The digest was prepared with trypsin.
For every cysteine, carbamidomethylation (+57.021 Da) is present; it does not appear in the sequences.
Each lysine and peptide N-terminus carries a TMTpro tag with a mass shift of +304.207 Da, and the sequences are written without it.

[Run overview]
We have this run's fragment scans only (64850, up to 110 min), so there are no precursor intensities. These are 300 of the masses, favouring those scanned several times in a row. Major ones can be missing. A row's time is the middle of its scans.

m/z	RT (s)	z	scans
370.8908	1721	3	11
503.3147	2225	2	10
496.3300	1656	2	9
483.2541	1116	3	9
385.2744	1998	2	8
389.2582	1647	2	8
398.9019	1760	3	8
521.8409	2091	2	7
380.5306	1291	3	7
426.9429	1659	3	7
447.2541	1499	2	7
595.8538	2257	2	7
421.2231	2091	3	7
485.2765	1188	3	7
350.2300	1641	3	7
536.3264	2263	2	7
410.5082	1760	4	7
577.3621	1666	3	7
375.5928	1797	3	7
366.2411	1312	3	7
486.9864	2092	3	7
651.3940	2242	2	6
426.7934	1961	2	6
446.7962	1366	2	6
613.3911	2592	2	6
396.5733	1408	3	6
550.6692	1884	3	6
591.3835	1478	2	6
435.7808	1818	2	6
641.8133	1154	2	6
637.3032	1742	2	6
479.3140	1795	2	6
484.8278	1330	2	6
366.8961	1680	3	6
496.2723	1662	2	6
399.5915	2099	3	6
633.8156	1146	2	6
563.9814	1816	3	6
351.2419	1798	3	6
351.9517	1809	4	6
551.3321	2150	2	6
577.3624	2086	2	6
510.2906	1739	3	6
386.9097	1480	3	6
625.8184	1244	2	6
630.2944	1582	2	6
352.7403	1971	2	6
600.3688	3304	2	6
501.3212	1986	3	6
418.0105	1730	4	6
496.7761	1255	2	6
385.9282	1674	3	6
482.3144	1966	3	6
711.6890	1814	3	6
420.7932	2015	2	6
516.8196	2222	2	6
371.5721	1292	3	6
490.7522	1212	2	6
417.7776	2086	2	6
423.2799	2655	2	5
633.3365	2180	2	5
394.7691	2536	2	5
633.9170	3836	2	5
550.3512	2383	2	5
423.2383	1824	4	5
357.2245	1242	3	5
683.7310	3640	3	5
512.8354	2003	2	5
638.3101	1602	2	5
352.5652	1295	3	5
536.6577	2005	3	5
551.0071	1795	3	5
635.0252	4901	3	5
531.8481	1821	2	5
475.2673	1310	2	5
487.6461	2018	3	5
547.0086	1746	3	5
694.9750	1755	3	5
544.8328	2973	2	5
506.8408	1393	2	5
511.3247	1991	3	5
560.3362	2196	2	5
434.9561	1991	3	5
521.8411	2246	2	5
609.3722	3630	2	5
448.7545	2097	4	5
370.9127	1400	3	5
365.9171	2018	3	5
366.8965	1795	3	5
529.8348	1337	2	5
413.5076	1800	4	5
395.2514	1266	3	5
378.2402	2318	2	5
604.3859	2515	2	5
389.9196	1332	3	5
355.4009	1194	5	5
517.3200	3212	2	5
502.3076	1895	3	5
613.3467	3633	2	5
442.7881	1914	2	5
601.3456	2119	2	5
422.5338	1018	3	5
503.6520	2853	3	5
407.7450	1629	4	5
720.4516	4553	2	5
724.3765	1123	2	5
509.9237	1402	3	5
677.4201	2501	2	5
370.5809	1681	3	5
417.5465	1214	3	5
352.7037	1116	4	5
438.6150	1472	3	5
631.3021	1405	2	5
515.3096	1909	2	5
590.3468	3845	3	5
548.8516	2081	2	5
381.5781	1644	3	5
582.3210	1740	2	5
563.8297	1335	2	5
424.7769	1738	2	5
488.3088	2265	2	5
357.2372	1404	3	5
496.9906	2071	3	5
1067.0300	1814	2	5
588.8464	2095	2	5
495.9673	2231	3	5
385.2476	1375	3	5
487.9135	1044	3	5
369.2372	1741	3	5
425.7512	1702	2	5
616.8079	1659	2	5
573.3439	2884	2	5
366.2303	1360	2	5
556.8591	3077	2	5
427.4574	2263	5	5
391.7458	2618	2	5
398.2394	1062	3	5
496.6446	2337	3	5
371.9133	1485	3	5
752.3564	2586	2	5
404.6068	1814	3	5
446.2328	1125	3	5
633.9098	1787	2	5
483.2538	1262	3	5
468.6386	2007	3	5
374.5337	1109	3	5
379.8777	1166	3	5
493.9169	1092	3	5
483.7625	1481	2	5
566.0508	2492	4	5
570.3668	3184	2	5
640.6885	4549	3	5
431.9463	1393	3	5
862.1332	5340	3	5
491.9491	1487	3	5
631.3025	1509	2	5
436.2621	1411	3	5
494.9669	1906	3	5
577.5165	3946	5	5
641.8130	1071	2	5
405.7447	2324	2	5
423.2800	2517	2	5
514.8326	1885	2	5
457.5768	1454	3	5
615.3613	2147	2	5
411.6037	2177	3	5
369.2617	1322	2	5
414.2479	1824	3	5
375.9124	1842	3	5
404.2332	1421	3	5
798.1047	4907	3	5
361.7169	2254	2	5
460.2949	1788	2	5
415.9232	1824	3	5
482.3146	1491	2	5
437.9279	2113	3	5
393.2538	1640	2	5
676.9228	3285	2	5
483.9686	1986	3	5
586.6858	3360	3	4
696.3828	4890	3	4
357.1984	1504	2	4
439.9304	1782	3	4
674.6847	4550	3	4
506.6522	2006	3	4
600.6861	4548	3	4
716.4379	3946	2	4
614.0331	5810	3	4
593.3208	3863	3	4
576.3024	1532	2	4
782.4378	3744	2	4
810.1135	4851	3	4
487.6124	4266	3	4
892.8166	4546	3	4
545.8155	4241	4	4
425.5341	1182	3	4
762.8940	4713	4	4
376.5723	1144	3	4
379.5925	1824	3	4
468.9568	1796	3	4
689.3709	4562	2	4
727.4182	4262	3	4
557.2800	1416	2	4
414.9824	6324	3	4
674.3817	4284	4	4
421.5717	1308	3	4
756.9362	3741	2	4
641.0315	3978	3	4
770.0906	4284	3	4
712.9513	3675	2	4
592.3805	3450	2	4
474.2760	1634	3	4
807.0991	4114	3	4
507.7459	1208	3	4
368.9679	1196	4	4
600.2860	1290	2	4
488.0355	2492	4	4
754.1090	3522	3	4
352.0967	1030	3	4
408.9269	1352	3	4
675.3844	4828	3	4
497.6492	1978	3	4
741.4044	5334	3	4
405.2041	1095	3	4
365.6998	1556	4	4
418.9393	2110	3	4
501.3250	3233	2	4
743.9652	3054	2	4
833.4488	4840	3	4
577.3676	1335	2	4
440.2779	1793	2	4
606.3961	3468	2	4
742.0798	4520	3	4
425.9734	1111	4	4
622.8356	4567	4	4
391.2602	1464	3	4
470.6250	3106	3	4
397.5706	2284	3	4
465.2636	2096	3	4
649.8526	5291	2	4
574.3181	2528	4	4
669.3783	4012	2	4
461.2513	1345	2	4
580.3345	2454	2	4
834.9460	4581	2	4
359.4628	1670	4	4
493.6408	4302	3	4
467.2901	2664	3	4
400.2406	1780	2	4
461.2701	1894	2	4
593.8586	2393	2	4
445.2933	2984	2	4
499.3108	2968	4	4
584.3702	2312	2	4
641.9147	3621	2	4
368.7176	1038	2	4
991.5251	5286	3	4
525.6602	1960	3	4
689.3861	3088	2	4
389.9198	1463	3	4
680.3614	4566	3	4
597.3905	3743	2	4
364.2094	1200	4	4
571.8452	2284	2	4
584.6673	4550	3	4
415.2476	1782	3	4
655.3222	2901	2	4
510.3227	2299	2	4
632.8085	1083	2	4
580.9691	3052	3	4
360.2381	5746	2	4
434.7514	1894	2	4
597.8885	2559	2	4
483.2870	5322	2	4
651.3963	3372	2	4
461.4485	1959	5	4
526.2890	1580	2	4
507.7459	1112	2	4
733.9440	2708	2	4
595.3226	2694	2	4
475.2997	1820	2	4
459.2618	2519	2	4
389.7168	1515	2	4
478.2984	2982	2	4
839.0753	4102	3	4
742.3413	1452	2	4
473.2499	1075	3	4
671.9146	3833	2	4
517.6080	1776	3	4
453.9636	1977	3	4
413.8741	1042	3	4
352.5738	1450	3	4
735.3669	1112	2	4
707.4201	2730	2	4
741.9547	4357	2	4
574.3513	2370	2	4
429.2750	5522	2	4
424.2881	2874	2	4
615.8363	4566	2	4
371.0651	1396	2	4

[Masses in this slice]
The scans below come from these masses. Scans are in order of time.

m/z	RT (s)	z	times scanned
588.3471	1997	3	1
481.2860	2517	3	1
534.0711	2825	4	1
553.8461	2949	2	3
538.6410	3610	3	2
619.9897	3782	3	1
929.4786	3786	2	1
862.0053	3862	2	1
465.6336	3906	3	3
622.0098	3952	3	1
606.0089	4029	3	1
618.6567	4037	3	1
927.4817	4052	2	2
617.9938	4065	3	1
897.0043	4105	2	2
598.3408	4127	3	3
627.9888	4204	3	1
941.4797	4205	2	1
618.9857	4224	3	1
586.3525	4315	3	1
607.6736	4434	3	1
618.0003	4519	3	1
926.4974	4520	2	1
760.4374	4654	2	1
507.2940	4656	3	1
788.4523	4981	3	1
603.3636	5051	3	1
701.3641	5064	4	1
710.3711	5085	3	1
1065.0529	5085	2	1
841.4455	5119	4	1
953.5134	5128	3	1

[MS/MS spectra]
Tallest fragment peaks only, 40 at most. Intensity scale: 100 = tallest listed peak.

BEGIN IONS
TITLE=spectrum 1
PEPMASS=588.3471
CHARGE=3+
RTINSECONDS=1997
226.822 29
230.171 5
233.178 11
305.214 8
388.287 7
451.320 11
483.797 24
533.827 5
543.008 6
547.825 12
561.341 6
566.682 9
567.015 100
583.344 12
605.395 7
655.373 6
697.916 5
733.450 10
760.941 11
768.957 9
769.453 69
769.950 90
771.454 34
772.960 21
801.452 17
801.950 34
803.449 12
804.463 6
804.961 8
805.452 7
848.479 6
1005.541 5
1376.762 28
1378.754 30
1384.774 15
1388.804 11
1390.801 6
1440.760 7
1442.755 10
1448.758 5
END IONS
Explained peaks: {"tag ion": 305.214, "y1+": 451.320, "b3++": 483.797, "b4++": 547.825, "parent-CH4SO+++": 567.015, "b5++": 583.344, "y3-CH4SO+": 605.395, "y4-CH4SO+": 733.450, "y5-CH4SO+": 848.479}
Rank 1: NKDQAM(ox)K
Match confidence: high, 90%

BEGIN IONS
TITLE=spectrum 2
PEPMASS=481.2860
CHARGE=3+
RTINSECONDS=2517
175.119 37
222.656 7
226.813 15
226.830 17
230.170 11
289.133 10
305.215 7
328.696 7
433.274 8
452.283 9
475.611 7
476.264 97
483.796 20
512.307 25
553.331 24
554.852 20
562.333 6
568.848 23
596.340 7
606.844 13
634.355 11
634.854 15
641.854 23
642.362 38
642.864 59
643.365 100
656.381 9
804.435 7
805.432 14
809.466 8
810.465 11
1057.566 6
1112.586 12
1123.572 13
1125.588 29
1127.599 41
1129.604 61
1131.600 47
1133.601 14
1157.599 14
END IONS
Explained peaks: {"y1+": 175.119, "y2-NH3+": 289.133, "tag ion": 305.215, "parent-NH3+++": 475.611, "y4+": 476.264, "b3++": 483.796, "b4++": 512.307, "b5++": 568.848}
Rank 1: NKDGLMR
Match confidence: high, 95%

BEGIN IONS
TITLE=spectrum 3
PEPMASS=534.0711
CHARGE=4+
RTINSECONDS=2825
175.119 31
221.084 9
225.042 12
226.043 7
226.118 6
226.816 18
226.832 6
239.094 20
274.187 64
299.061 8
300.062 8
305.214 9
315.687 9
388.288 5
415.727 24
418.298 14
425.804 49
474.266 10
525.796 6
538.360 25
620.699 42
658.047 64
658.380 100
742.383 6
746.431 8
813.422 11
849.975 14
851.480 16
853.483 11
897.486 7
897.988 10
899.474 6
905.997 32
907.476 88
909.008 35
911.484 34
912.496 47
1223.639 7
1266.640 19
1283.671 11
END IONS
Explained peaks: {"y1+": 175.119, "y2+": 274.187, "tag ion": 305.214, "y5++": 315.687, "y7++": 415.727, "b1+": 418.298, "b2++": 425.804, "y4+": 474.266, "b4++": 538.360, "b11+++": 620.699, "y6-NH3+": 742.383, "y7-NH3+": 813.422, "y12-NH3++": 849.975, "y11-NH3+": 1266.640, "y11+": 1283.671}
Rank 1: IKPQVEAERAEVR
Match confidence: very high, 99%

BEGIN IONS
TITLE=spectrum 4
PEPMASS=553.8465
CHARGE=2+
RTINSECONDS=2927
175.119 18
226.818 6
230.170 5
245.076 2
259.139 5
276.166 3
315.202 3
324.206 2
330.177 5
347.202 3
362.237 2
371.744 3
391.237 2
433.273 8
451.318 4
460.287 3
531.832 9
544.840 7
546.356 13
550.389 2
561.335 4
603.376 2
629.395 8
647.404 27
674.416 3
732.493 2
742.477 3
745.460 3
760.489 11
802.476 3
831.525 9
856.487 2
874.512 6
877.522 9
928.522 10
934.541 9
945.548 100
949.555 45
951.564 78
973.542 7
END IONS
Explained peaks: {"y1+": 175.119, "y2-NH3+": 259.139, "y2+": 276.166, "y3-NH3+": 330.177, "y3+": 347.202, "b1+": 362.237, "b2+": 433.273, "y4+": 460.287, "parent-H2O++": 544.840, "b3+": 546.356, "y5+": 561.335, "b4-H2O+": 629.395, "b4+": 647.404, "y6+": 674.416, "a5+": 732.493, "b5-H2O+": 742.477, "y7+": 745.460, "b5+": 760.489, "b6+": 831.525}
Rank 1: GAITIATR
Match confidence: very high, 99%

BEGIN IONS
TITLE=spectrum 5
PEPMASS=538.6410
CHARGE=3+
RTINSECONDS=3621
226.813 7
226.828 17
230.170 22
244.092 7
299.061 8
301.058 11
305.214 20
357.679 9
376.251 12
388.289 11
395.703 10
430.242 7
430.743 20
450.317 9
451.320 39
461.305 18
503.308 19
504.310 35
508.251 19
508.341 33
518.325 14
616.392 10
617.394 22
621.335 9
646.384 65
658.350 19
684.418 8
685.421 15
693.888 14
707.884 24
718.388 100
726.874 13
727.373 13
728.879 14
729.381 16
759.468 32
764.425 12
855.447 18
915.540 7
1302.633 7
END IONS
Explained peaks: {"tag ion": 305.214, "b2+": 461.305, "y4+": 508.251, "b3+": 518.325, "y5+": 621.335, "b4+": 646.384, "y6+": 718.388, "b5+": 759.468, "y7+": 855.447}
Rank 1: GVGQIHPIFADR
Match confidence: very high, 99%

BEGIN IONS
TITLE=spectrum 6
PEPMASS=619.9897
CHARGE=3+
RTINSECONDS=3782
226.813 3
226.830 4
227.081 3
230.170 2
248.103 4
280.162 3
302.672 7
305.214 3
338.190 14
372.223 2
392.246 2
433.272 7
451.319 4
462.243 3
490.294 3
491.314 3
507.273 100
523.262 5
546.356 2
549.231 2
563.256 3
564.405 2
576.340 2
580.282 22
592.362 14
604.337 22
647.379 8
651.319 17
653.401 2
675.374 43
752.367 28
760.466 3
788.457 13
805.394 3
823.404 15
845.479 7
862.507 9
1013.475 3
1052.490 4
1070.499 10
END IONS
Explained peaks: {"GW(kyn) internal": 248.103, "tag ion": 305.214, "b1+": 433.272, "b2+": 490.294, "y5+": 523.262, "y6-NH3+": 563.256, "a3+": 576.340, "y6+": 580.282, "b3+": 604.337, "a4+": 647.379, "y7+": 651.319, "b4+": 675.374, "y8+": 752.367, "a5+": 760.466, "b5+": 788.457, "y9-H2O+": 805.394, "y9+": 823.404, "b6+": 845.479, "y10+": 1013.475, "y11-H2O+": 1052.490, "y11+": 1070.499}
Rank 1: QGNALGW(kyn)ATAGGSGFR
Match confidence: high, 90%

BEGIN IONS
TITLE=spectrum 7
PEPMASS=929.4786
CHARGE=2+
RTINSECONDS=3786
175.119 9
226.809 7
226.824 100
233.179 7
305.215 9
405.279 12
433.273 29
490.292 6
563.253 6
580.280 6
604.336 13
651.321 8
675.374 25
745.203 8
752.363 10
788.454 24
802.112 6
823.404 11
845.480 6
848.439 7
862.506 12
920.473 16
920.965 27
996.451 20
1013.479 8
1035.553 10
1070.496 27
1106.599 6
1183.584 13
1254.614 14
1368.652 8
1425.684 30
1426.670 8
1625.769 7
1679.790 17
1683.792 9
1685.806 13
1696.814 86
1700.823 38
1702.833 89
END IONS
Same neutral mass as scan 6, at another charge and at about the same time. Shared peaks include that scan's b5+, b6+, y6+, y7+, y8+, y9+, y10+ and y11+.
Explained peaks: {"y1+": 175.119, "tag ion": 305.215, "a1+": 405.279, "b1+": 433.273, "b2+": 490.292, "y6-NH3+": 563.253, "y6+": 580.280, "b3+": 604.336, "y7+": 651.321, "b4+": 675.374, "y8+": 752.363, "b5+": 788.454, "y9+": 823.404, "b6+": 845.480, "parent-H2O++": 920.473, "parent-NH3++": 920.965, "y10-NH3+": 996.451, "y10+": 1013.479, "b7+": 1035.553, "y11+": 1070.496, "b8+": 1106.599, "y12+": 1183.584, "y13+": 1254.614, "y14+": 1368.652, "y15+": 1425.684}
Rank 1: QGNALGW(kyn)ATAGGSGFR
Match confidence: high, 90%

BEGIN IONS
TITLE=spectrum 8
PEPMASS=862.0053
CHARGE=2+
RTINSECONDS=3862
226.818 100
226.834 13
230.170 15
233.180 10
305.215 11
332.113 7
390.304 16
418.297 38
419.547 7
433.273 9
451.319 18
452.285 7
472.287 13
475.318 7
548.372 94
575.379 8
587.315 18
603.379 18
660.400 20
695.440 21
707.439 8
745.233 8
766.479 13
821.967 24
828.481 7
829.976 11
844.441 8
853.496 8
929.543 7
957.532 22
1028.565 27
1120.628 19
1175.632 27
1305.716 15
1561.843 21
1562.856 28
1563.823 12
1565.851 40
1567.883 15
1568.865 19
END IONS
Explained peaks: {"tag ion": 305.215, "a1+": 390.304, "b1+": 418.297, "y1+": 451.319, "b2+": 475.318, "y2+": 548.372, "a3+": 575.379, "b3+": 603.379, "b4+": 660.400, "y3+": 695.440, "y4+": 766.479, "b6+": 828.481, "parent-NH3++": 853.496, "b7+": 957.532, "b8+": 1028.565, "y8+": 1120.628, "b9+": 1175.632, "y10+": 1305.716}
Rank 1: IGQGPAEAFPK
Match confidence: very high, 99%

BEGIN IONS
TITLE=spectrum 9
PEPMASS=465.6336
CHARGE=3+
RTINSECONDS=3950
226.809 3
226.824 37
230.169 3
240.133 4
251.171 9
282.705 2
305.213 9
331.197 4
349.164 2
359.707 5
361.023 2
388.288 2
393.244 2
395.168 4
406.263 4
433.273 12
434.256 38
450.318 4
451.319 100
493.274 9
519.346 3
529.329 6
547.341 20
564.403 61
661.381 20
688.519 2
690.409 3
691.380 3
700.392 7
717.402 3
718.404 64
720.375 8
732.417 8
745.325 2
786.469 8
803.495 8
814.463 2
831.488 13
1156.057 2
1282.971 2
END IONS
Explained peaks: {"y2++": 282.705, "tag ion": 305.213, "a1+": 406.263, "b1+": 434.256, "y1+": 451.319, "a2+": 519.346, "b2-H2O+": 529.329, "b2+": 547.341, "y2+": 564.403, "b3+": 661.381, "a4+": 690.409, "b4-H2O+": 700.392, "b4+": 718.404, "a5+": 803.495, "b5-NH3+": 814.463, "b5+": 831.488}
Rank 1: EINGLIK
Match confidence: high, 95%

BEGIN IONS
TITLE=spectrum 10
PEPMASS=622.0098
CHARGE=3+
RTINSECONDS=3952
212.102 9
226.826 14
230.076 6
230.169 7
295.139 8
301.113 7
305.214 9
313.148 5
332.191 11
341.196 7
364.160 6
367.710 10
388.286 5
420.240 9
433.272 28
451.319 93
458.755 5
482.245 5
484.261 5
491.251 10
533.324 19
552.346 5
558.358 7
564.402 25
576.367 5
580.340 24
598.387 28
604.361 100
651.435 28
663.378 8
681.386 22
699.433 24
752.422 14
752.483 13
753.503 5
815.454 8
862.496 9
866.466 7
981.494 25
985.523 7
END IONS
Explained peaks: {"ND internal": 230.076, "AND internal": 301.113, "tag ion": 305.214, "b1+": 433.272, "y1+": 451.319, "a2+": 552.346, "y2+": 564.402, "b2+": 580.340, "y3+": 651.435, "b3-H2O+": 663.378, "b3+": 681.386, "b4+": 752.422, "y4+": 752.483, "b5+": 866.466, "b6+": 981.494}
Rank 1: QFTANDMTSLK
Match confidence: very high, 99%

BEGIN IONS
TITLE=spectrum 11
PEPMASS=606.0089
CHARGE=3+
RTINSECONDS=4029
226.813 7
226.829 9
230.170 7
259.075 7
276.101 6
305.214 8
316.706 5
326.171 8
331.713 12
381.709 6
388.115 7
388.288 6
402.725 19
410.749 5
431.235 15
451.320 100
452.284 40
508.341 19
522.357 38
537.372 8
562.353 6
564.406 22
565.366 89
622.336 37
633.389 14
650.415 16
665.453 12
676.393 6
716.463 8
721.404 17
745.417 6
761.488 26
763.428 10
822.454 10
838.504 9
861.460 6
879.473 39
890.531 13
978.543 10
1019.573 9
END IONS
Explained peaks: {"M(ox)Q internal": 276.101, "tag ion": 305.214, "PVE internal": 326.171, "y1+": 451.320, "b1+": 452.284, "y2+": 522.357, "a2+": 537.372, "b2+": 565.366, "y3-NH3+": 633.389, "y3+": 650.415, "b4+": 761.488, "b5+": 890.531, "b6+": 1019.573}
Rank 1: FIPVEEM(ox)QAK
Match confidence: very high, 99%

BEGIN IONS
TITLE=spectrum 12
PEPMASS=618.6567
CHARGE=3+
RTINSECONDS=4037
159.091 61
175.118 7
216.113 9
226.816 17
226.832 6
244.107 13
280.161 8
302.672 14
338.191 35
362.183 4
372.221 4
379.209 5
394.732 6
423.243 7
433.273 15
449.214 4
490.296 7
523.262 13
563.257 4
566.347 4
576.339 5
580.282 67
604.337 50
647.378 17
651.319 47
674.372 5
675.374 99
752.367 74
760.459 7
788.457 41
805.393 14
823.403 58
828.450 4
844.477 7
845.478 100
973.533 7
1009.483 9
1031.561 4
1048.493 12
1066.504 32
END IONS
Against scan 7, the neutral mass is about 3.99 Da lighter. The peaks in common include scan 7's b4+, b5+, b6+, y1+, y6+, y7+, y8+ and y9+. Shifted by that mass: that scan's b7+ to 1031.561, y10+ to 1009.483, y11+ to 1066.504.
Explained peaks: {"immonium W": 159.091, "y1+": 175.118, "GW-CO internal": 216.113, "GW internal": 244.107, "y3-NH3+": 362.183, "y3+": 379.209, "b1+": 433.273, "y4-NH3+": 449.214, "b2+": 490.296, "y5+": 523.262, "y6-NH3+": 563.257, "a3+": 576.339, "y6+": 580.282, "b3+": 604.337, "a4+": 647.378, "y7+": 651.319, "b4+": 675.374, "y8+": 752.367, "a5+": 760.459, "b5+": 788.457, "y9-H2O+": 805.393, "y9+": 823.403, "b6-NH3+": 828.450, "b6+": 845.478, "y10+": 1009.483, "b7+": 1031.561, "y11-H2O+": 1048.493, "y11+": 1066.504}
Rank 1: QGNALGWATAGGSGFR
Match confidence: very high, 99%

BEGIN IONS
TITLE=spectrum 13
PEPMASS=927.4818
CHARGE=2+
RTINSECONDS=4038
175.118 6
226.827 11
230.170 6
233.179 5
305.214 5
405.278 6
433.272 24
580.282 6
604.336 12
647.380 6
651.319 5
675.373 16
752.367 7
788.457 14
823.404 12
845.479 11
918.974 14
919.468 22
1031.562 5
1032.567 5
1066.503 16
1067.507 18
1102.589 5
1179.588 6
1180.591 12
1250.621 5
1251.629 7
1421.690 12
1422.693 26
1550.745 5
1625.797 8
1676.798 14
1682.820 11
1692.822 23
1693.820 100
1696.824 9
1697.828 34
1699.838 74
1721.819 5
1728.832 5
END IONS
Same neutral mass as scan 12, in a different charge state and at about the same time. Shared peaks include that scan's b6+, b7+, y1+, y6+, y7+, y8+, y9+ and y11+.
Explained peaks: {"y1+": 175.118, "tag ion": 305.214, "a1+": 405.278, "b1+": 433.272, "y6+": 580.282, "b3+": 604.336, "a4+": 647.380, "y7+": 651.319, "b4+": 675.373, "y8+": 752.367, "b5+": 788.457, "y9+": 823.404, "b6+": 845.479, "parent-NH3++": 918.974, "parent-NH3++ iso1": 919.468, "b7+": 1031.562, "b7+ iso1": 1032.567, "y11+": 1066.503, "y11+ iso1": 1067.507, "b8+": 1102.589, "y12+": 1179.588, "y13+": 1250.621, "y13+ iso1": 1251.629, "y15+": 1421.690}
Rank 1: QGNALGWATAGGSGFR
Match confidence: very high, 99%

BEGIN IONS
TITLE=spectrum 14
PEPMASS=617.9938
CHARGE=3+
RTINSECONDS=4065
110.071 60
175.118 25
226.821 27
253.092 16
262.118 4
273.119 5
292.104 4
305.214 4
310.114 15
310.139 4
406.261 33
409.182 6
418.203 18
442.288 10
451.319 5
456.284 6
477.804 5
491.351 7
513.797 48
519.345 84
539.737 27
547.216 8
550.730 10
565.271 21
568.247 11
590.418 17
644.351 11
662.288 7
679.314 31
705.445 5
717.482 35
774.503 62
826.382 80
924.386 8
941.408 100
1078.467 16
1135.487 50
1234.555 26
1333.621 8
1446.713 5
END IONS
Explained peaks: {"immonium H": 110.071, "y1+": 175.118, "HD internal": 253.092, "FN internal": 262.118, "y2-NH3+": 273.119, "tag ion": 305.214, "GHD internal": 310.114, "b1+": 406.261, "VGHD internal": 409.182, "y4+": 418.203, "b6++": 456.284, "a2+": 491.351, "b7++": 513.797, "b2+": 519.345, "y9++": 539.737, "y5+": 565.271, "y10++": 568.247, "a3+": 590.418, "b9++": 644.351, "y6-NH3+": 662.288, "y6+": 679.314, "b4+": 717.482, "b5+": 774.503, "y7+": 826.382, "y8-NH3+": 924.386, "y8+": 941.408, "y9+": 1078.467, "y10+": 1135.487, "y11+": 1234.555, "y12+": 1333.621, "y13+": 1446.713}
Rank 1: TLVVGHDFNFGADR
Match confidence: very high, 99%

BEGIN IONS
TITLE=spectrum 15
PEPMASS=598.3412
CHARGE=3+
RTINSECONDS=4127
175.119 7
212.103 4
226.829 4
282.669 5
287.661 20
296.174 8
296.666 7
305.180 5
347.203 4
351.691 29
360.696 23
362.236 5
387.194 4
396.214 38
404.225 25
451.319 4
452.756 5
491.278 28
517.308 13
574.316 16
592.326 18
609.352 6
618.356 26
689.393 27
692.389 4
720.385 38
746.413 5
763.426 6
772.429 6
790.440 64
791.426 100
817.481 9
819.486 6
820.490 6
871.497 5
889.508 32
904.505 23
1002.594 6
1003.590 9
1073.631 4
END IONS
Explained peaks: {"y1+": 175.119, "y3+": 347.203, "b1+": 362.236, "y4-NH3+": 387.194, "y4+": 404.225, "b2+": 491.278, "y5+": 517.308, "b3-H2O+": 574.316, "b3+": 592.326, "y6+": 618.356, "y7+": 689.393, "a4+": 692.389, "b4+": 720.385, "a5+": 763.426, "y8-H2O+": 772.429, "y8+": 790.440, "b5+": 791.426, "y9-H2O+": 871.497, "y9+": 889.508, "b6+": 904.505, "y10+": 1002.594, "y11+": 1073.631}
Rank 1: GETQALVTATLGTAR
Match confidence: very high, 99%

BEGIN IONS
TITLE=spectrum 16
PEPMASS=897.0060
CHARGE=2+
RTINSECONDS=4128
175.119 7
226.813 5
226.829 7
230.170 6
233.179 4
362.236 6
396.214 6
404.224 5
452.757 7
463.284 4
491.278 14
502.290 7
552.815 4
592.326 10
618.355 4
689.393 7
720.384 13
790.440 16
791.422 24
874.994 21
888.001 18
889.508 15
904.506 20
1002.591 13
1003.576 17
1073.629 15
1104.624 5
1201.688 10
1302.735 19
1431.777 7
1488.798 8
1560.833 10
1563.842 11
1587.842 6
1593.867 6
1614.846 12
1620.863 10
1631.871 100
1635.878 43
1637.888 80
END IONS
Same neutral mass as scan 15, at another charge and at about the same time. Shared peaks include scan 15's y1+, y4+, y6+, y7+, y8+, y9+, y10+ and y11+.
Explained peaks: {"y1+": 175.119, "b1+": 362.236, "y4+": 404.224, "a2+": 463.284, "b2+": 491.278, "b3+": 592.326, "y6+": 618.355, "y7+": 689.393, "b4+": 720.384, "y8+": 790.440, "b5+": 791.422, "parent-H2O++": 888.001, "y9+": 889.508, "b6+": 904.506, "y10+": 1002.591, "b7+": 1003.576, "y11+": 1073.629, "b8+": 1104.624, "y12+": 1201.688, "y13+": 1302.735, "y14+": 1431.777}
Rank 1: GETQALVTATLGTAR
Match confidence: very high, 99%

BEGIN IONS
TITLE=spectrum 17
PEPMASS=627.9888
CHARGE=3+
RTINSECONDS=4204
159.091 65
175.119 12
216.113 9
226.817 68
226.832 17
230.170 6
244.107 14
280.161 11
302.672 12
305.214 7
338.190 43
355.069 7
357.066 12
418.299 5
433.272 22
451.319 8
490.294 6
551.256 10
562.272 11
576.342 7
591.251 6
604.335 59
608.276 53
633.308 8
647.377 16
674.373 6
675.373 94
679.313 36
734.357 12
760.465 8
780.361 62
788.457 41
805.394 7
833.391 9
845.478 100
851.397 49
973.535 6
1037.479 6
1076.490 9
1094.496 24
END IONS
Against scan 13, this peptide measures about 28.00 Da heavier. Shared peaks include scan 13's b1+, b3+, b4+, b5+, b6+ and y1+. Shifted by that mass: that scan's y6+ to 608.276, y7+ to 679.313, y8+ to 780.361, y9+ to 851.397, y11+ to 1094.496.
Explained peaks: {"immonium W": 159.091, "y1+": 175.119, "GW-CO internal": 216.113, "GW internal": 244.107, "tag ion": 305.214, "b1+": 433.272, "b2+": 490.294, "y5+": 551.256, "a3+": 576.342, "y6-NH3+": 591.251, "b3+": 604.335, "y6+": 608.276, "a4+": 647.377, "b4+": 675.373, "y7+": 679.313, "a5+": 760.465, "y8+": 780.361, "b5+": 788.457, "y9-H2O+": 833.391, "b6+": 845.478, "y9+": 851.397, "y10+": 1037.479, "y11-H2O+": 1076.490, "y11+": 1094.496}
Rank 1: QGNALGWATAGGS(fo)GFR
Match confidence: high, 85%

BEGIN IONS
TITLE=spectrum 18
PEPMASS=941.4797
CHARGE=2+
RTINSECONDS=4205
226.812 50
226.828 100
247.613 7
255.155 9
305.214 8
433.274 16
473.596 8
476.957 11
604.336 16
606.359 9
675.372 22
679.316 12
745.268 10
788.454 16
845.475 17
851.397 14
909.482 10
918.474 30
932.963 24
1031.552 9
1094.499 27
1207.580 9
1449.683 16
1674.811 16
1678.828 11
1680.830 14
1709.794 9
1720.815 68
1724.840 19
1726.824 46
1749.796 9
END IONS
Explained peaks: {"tag ion": 305.214, "b1+": 433.274, "b3+": 604.336, "b4+": 675.372, "y7+": 679.316, "b5+": 788.454, "b6+": 845.475, "y9+": 851.397, "parent-NH3++": 932.963, "b7+": 1031.552, "y11+": 1094.499, "y12+": 1207.580, "y15+": 1449.683}
Rank 1: QGNALGWATAGGS(fo)GFR
Match confidence: very low, 35%

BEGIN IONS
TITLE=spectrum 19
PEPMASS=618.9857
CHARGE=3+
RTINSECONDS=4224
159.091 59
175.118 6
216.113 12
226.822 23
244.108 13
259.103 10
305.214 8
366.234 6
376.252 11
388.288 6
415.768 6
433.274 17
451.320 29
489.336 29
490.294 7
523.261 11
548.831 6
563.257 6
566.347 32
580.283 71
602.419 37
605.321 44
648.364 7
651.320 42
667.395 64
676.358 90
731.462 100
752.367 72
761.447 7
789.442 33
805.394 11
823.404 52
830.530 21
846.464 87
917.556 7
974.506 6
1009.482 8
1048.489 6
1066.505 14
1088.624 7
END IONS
Compared with scan 13, the neutral mass is about 0.99 Da heavier. Recurring here: scan 13's b1+, y1+, y6+, y7+, y8+, y9+ and y11+. Shifted by that mass: scan 13's b3+ to 605.321, b4+ to 676.358, b5+ to 789.442, b6+ to 846.464.
Explained peaks: {"immonium W": 159.091, "y1+": 175.118, "GW-CO internal": 216.113, "GW internal": 244.108, "GGSG internal": 259.103, "tag ion": 305.214, "b1+": 433.274, "b2+": 490.294, "y5+": 523.261, "y6-NH3+": 563.257, "y6+": 580.283, "b3+": 605.321, "a4+": 648.364, "y7+": 651.320, "b4+": 676.358, "y8+": 752.367, "a5+": 761.447, "b5+": 789.442, "y9-H2O+": 805.394, "y9+": 823.404, "b6+": 846.464, "y10+": 1009.482, "y11-H2O+": 1048.489, "y11+": 1066.505}
Rank 1: QGN(deam)ALGWATAGGSGFR
Match confidence: very high, 99%

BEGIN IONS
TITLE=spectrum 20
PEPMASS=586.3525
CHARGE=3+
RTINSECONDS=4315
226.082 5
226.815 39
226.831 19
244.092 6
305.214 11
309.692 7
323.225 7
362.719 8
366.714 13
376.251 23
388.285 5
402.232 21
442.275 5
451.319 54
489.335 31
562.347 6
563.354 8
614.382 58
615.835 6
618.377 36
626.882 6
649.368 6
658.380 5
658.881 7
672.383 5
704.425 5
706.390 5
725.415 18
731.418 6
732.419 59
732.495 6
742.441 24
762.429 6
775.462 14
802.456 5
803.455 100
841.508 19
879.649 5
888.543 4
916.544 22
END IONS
Explained peaks: {"EN-H2O internal": 226.082, "EN internal": 244.092, "tag ion": 305.214, "b1+": 376.251, "y1+": 451.319, "b2+": 489.335, "y2+": 614.382, "b3+": 618.377, "a4+": 704.425, "y3-NH3+": 725.415, "b4+": 732.419, "y3+": 742.441, "a5+": 775.462, "b5+": 803.455, "y4+": 841.508, "a6+": 888.543, "b6+": 916.544}
Rank 1: AIENAIVQYK
Match confidence: very high, 99%

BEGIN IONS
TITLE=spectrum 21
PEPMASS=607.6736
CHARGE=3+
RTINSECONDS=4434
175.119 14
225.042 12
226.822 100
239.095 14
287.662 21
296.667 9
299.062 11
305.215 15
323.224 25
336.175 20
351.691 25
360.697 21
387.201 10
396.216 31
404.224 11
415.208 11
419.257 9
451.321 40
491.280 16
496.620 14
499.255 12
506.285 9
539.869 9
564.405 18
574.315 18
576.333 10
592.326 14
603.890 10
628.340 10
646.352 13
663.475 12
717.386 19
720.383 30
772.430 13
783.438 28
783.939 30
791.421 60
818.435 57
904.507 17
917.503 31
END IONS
Against scan 15, this peptide measures about 28.00 Da heavier. The peaks in common include scan 15's b2+, b3+, b4+, b5+, b6+, y1+ and y4+. Moved by the same mass: that scan's y6+ to 646.352, y7+ to 717.386, y8+ to 818.435, y9+ to 917.503.
Explained peaks: {"y1+": 175.119, "tag ion": 305.215, "y4-NH3+": 387.201, "y4+": 404.224, "b2+": 491.280, "b3-H2O+": 574.315, "b3+": 592.326, "y6-H2O+": 628.340, "y6+": 646.352, "y7+": 717.386, "b4+": 720.383, "b5+": 791.421, "y8+": 818.435, "b6+": 904.507, "y9+": 917.503}
Rank 1: GETQALVTAT(fo)LGTAR
Match confidence: high, 85%

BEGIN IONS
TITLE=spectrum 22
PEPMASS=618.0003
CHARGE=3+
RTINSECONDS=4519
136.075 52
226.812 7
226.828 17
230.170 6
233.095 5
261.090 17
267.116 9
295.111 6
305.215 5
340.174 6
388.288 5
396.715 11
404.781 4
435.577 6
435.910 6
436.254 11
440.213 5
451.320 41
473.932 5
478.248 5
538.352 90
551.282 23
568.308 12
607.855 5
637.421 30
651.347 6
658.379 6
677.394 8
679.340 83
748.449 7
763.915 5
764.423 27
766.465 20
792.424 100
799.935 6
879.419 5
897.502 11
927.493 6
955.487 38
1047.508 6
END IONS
Explained peaks: {"immonium Y": 136.075, "ME-CO internal": 233.095, "ME internal": 261.090, "YM-CO internal": 267.116, "YM internal": 295.111, "tag ion": 305.215, "b1+": 436.254, "y1+": 451.320, "y2+": 538.352, "b2+": 551.282, "y3+": 637.421, "b3+": 679.340, "y4-H2O+": 748.449, "y4+": 766.465, "b4+": 792.424, "y5+": 897.502, "a5+": 927.493, "b5+": 955.487}
Rank 1: MDQLYMEVSK
Match confidence: very high, 99%

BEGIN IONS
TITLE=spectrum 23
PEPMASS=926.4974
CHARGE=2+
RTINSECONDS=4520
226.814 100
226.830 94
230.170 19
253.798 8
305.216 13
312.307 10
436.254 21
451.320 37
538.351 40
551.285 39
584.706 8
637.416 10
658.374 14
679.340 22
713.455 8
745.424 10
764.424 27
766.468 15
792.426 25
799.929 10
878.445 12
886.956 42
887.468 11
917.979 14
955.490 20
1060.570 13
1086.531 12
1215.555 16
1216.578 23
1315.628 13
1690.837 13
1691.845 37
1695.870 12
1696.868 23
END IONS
Same neutral mass as scan 22, at another charge and at about the same time. Shared peaks include scan 22's b2+, b3+, b4+, b5+, y1+, y2+, y3+ and y4+.
Explained peaks: {"tag ion": 305.216, "b1+": 436.254, "y1+": 451.320, "y2+": 538.351, "b2+": 551.285, "y3+": 637.416, "b3+": 679.340, "y4+": 766.468, "b4+": 792.426, "parent-NH3++": 917.979, "b5+": 955.490, "y6+": 1060.570, "b6+": 1086.531, "b7+": 1215.555}
Rank 1: MDQLYMEVSK
Match confidence: very high, 99%

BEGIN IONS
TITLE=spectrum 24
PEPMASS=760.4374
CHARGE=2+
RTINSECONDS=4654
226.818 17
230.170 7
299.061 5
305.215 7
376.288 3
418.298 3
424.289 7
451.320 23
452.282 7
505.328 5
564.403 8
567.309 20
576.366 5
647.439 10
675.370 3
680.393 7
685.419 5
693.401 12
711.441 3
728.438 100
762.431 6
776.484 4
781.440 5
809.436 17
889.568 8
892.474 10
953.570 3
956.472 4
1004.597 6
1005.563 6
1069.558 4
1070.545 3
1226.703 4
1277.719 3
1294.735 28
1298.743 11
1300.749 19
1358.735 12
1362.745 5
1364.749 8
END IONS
Explained peaks: {"tag ion": 305.215, "a1+": 424.289, "y1+": 451.320, "b1+": 452.282, "y2+": 564.403, "b2+": 567.309, "y3-CH4SO+": 647.439, "b3+": 680.393, "y3+": 711.441, "parent-CH4SO++": 728.438, "y4-CH4SO+": 776.484, "a4+": 781.440, "b4+": 809.436, "y5-CH4SO+": 889.568, "b5-CH4SO+": 892.474, "y5+": 953.570, "b5+": 956.472, "y6-CH4SO+": 1004.597, "b6-CH4SO+": 1005.563, "b6+": 1069.558}
Rank 1: FDLEM(ox)LK
Match confidence: very high, 99%

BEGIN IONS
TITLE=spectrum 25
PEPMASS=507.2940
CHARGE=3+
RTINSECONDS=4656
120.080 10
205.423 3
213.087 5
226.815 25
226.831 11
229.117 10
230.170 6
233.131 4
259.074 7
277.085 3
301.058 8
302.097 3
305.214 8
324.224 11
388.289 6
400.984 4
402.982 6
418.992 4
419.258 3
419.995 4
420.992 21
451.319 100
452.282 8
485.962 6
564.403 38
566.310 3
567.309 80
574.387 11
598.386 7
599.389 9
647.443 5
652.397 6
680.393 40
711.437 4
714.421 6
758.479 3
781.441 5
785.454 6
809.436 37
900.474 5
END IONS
Same neutral mass as scan 24, in a different charge state and at about the same time. Shared peaks include that scan's b1+, b2+, b3+, b4+, y1+, y2+ and y3+.
Explained peaks: {"immonium F": 120.080, "DL internal": 229.117, "EM(ox)-H2O internal": 259.074, "EM(ox) internal": 277.085, "tag ion": 305.214, "y1+": 451.319, "b1+": 452.282, "parent-CH4SO+++": 485.962, "y2+": 564.403, "b2+": 567.309, "y3-CH4SO+": 647.443, "a3+": 652.397, "b3+": 680.393, "y3+": 711.437, "a4+": 781.441, "b4+": 809.436}
Rank 1: FDLEM(ox)LK
Match confidence: very high, 99%

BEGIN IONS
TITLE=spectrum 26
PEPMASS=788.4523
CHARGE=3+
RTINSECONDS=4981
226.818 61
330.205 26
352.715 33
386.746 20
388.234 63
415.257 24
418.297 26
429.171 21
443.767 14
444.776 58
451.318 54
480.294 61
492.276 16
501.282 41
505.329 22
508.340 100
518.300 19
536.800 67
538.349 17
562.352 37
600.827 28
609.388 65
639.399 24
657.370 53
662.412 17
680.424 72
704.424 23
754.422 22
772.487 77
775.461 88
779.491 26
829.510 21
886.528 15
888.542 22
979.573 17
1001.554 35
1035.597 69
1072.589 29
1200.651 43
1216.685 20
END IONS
Explained peaks: {"b1+": 418.297, "y1+": 451.318, "b2+": 505.329, "y2+": 508.340, "b3+": 562.352, "y3+": 609.388, "y4-H2O+": 662.412, "y4+": 680.424, "b5+": 772.487, "y5+": 779.491, "b6+": 829.510, "b7+": 886.528, "y7+": 979.573, "b8+": 1001.554, "b9+": 1072.589, "b10+": 1200.651}
Rank 1: LSGPLGGDAQIAAEVATGK
Match confidence: very high, 99%

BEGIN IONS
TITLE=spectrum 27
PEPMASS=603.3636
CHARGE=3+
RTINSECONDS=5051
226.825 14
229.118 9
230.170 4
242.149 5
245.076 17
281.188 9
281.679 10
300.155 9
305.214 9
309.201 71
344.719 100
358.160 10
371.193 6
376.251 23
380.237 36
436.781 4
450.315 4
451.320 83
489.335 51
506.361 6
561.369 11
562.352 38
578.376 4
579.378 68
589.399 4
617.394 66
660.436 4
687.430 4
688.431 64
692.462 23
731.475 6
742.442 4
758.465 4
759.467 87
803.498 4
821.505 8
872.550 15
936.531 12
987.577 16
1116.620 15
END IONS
Explained peaks: {"LD internal": 229.118, "IQ internal": 242.149, "DE internal": 245.076, "y2-NH3++": 281.679, "ALD internal": 300.155, "tag ion": 305.214, "LDE internal": 358.160, "ELQ internal": 371.193, "b1+": 376.251, "y1+": 451.320, "b2+": 489.335, "y2-H2O+": 561.369, "y2-NH3+": 562.352, "y2+": 579.378, "a3+": 589.399, "b3+": 617.394, "a4+": 660.436, "b4+": 688.431, "y3+": 692.462, "a5+": 731.475, "b5-NH3+": 742.442, "b5+": 759.467, "y4-H2O+": 803.498, "y4+": 821.505, "b6+": 872.550, "y5+": 936.531, "b7+": 987.577, "b8+": 1116.620}
Rank 1: AIQAALDELQK
Match confidence: very high, 99%

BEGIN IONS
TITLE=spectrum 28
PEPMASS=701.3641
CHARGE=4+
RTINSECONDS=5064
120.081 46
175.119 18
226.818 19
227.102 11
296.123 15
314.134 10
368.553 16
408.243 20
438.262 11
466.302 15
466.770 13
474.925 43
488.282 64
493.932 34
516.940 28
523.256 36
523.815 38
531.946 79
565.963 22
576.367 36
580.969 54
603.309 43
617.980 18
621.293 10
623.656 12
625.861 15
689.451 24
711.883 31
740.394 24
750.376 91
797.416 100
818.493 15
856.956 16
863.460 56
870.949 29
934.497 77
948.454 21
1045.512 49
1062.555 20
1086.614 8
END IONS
Explained peaks: {"immonium F": 120.081, "y1+": 175.119, "b5+++": 368.553, "b3++": 466.302, "b8+++": 474.925, "y4+": 488.282, "b9+++": 493.932, "b4++": 523.815, "b10+++": 531.946, "b11+++": 580.969, "y5+": 603.309, "b12+++": 623.656, "b6++": 625.861, "b8++": 711.883, "b9++": 740.394, "y6+": 750.376, "b10++": 797.416, "y7+": 863.460, "b11++": 870.949, "y8+": 934.497, "y9+": 1062.555, "b5-NH3+": 1086.614}
Rank 1: KGHDGFGDGNFQALFDAIER
Match confidence: very high, 99%

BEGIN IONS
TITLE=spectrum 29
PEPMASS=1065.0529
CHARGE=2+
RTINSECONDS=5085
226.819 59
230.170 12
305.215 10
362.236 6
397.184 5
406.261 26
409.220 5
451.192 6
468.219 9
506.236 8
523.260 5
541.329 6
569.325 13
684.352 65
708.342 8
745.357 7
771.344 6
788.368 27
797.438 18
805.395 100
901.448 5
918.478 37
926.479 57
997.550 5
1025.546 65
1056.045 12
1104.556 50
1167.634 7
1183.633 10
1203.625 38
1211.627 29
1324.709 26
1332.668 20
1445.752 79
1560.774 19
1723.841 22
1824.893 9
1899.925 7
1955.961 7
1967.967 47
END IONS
Explained peaks: {"tag ion": 305.215, "PGQN internal": 397.184, "b1+": 406.261, "y3+": 409.220, "PGQNA internal": 468.219, "y4-NH3+": 506.236, "y4+": 523.260, "a2+": 541.329, "b2+": 569.325, "b3+": 684.352, "y6+": 708.342, "y7-NH3+": 788.368, "b4+": 797.438, "y7+": 805.395, "y8-NH3+": 901.448, "y8+": 918.478, "b5+": 926.479, "a6+": 997.550, "b6+": 1025.546, "parent-H2O++": 1056.045, "y9+": 1104.556, "a7+": 1183.633, "y10+": 1203.625, "b7+": 1211.627, "b8+": 1324.709, "y11+": 1332.668, "y12+": 1445.752, "y13+": 1560.774, "y14+": 1723.841}
Rank 1: TYDLEVWLPGQNAYR
Match confidence: very high, 99%

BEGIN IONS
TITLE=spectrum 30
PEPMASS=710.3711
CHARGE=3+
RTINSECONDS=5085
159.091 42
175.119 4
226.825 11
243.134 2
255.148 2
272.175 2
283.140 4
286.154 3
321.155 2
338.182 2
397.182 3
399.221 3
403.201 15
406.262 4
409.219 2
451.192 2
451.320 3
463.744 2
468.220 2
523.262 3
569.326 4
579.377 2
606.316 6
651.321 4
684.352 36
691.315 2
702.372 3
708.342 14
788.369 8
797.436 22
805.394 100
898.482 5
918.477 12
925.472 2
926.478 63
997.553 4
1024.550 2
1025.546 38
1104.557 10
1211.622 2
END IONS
Same neutral mass as scan 29, at another charge and at about the same time. Recurring here: that scan's b6+, b7+, y3+, y4+, y6+, y7+, y8+ and y9+.
Explained peaks: {"immonium W": 159.091, "y1+": 175.119, "LE internal": 243.134, "PGQ internal": 283.140, "VW internal": 286.154, "y2-NH3+": 321.155, "y2+": 338.182, "PGQN internal": 397.182, "y7++": 403.201, "b1+": 406.262, "y3+": 409.219, "PGQNA internal": 468.220, "y4+": 523.262, "b2+": 569.326, "y5+": 651.321, "b3+": 684.352, "y6-NH3+": 691.315, "y6+": 708.342, "y7-NH3+": 788.369, "b4+": 797.436, "y7+": 805.394, "a5+": 898.482, "y8+": 918.477, "b5+": 926.478, "a6+": 997.553, "b6+": 1025.546, "y9+": 1104.557, "b7+": 1211.622}
Rank 1: TYDLEVWLPGQNAYR
Match confidence: very high, 99%

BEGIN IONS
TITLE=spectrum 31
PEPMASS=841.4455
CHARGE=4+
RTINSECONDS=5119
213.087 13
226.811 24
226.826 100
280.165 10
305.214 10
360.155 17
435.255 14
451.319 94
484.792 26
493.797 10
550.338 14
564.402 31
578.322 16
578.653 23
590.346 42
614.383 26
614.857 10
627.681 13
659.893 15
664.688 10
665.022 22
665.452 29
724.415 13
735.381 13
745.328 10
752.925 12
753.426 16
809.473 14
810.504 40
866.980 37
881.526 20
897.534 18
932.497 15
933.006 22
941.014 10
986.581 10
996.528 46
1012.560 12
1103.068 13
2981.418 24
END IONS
Explained peaks: {"PD internal": 213.087, "tag ion": 305.214, "PDF internal": 360.155, "y1+": 451.319, "y2+": 564.402, "b13+++": 578.322, "b13+++ iso1": 578.653, "b9++": 659.893, "b15+++": 664.688, "b15+++ iso1": 665.022, "y3+": 665.452, "b10++": 724.415, "b17+++": 735.381, "b11++": 752.925, "b11++ iso1": 753.426, "b12++": 809.473, "b13++": 866.980, "y5+": 881.526, "b14++": 932.497, "b14++ iso1": 933.006, "b15++": 996.528, "y6+": 1012.560}
Rank 1: GELLLTHLHEGIDMQPDFMSETLK
Match confidence: very high, 99%
Probably co-isolated: DGIPLSVIEAAQQSPVYK (3+, m/z 841.81): b3+ 590.346, y2+ 614.383, y4+ 810.504, y5+ 897.534, b7+ 986.581

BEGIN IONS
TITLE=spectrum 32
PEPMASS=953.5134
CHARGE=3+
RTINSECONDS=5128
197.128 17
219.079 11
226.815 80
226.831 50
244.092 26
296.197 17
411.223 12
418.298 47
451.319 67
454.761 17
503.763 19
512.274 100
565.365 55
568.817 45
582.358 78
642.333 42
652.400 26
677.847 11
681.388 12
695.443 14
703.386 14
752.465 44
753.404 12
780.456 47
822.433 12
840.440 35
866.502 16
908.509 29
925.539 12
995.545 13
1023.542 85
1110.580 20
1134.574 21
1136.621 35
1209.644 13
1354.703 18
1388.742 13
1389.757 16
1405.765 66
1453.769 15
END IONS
Explained peaks: {"VP internal": 197.128, "M(ox)A internal": 219.079, "QD internal": 244.092, "VPV internal": 296.197, "PVVD internal": 411.223, "b1+": 418.298, "y1+": 451.319, "b2+": 565.365, "y2+": 582.358, "b3+": 652.400, "y3+": 695.443, "y10++": 703.386, "y4+": 752.465, "b4+": 780.456, "y5+": 866.502, "b5+": 908.509, "y6+": 995.545, "b6+": 1023.542, "y7+": 1110.580, "b7+": 1136.621, "y8+": 1209.644, "b9+": 1354.703, "y10-NH3+": 1388.742, "y10-NH3+ iso1": 1389.757, "y10+": 1405.765, "b10+": 1453.769}
Rank 1: IFSQQDLM(ox)AVPVVDENGIMK
Match confidence: very high, 99%

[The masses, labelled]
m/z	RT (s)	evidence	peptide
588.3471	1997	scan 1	NKDQAM(ox)K
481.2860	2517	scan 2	NKDGLMR
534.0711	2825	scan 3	IKPQVEAERAEVR
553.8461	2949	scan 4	GAITIATR
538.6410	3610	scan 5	GVGQIHPIFADR
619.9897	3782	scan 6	QGNALGW(kyn)ATAGGSGFR
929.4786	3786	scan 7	QGNALGW(kyn)ATAGGSGFR
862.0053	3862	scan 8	IGQGPAEAFPK
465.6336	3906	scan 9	EINGLIK
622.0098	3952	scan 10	QFTANDMTSLK
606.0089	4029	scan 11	FIPVEEM(ox)QAK
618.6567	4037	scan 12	QGNALGWATAGGSGFR
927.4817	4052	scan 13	QGNALGWATAGGSGFR
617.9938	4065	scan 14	TLVVGHDFNFGADR
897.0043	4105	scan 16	GETQALVTATLGTAR
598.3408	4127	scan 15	GETQALVTATLGTAR
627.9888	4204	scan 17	QGNALGWATAGGS(fo)GFR
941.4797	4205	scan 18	QGNALGWATAGGS(fo)GFR (only a guess)
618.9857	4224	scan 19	QGN(deam)ALGWATAGGSGFR
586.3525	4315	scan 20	AIENAIVQYK
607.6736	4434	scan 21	GETQALVTAT(fo)LGTAR
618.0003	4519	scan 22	MDQLYMEVSK
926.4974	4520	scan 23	MDQLYMEVSK
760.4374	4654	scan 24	FDLEM(ox)LK
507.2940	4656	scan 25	FDLEM(ox)LK
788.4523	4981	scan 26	LSGPLGGDAQIAAEVATGK
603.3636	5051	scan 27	AIQAALDELQK
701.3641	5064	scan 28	KGHDGFGDGNFQALFDAIER
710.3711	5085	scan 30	TYDLEVWLPGQNAYR
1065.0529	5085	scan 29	TYDLEVWLPGQNAYR
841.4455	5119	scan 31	GELLLTHLHEGIDMQPDFMSETLK
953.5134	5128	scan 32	IFSQQDLM(ox)AVPVVDENGIMK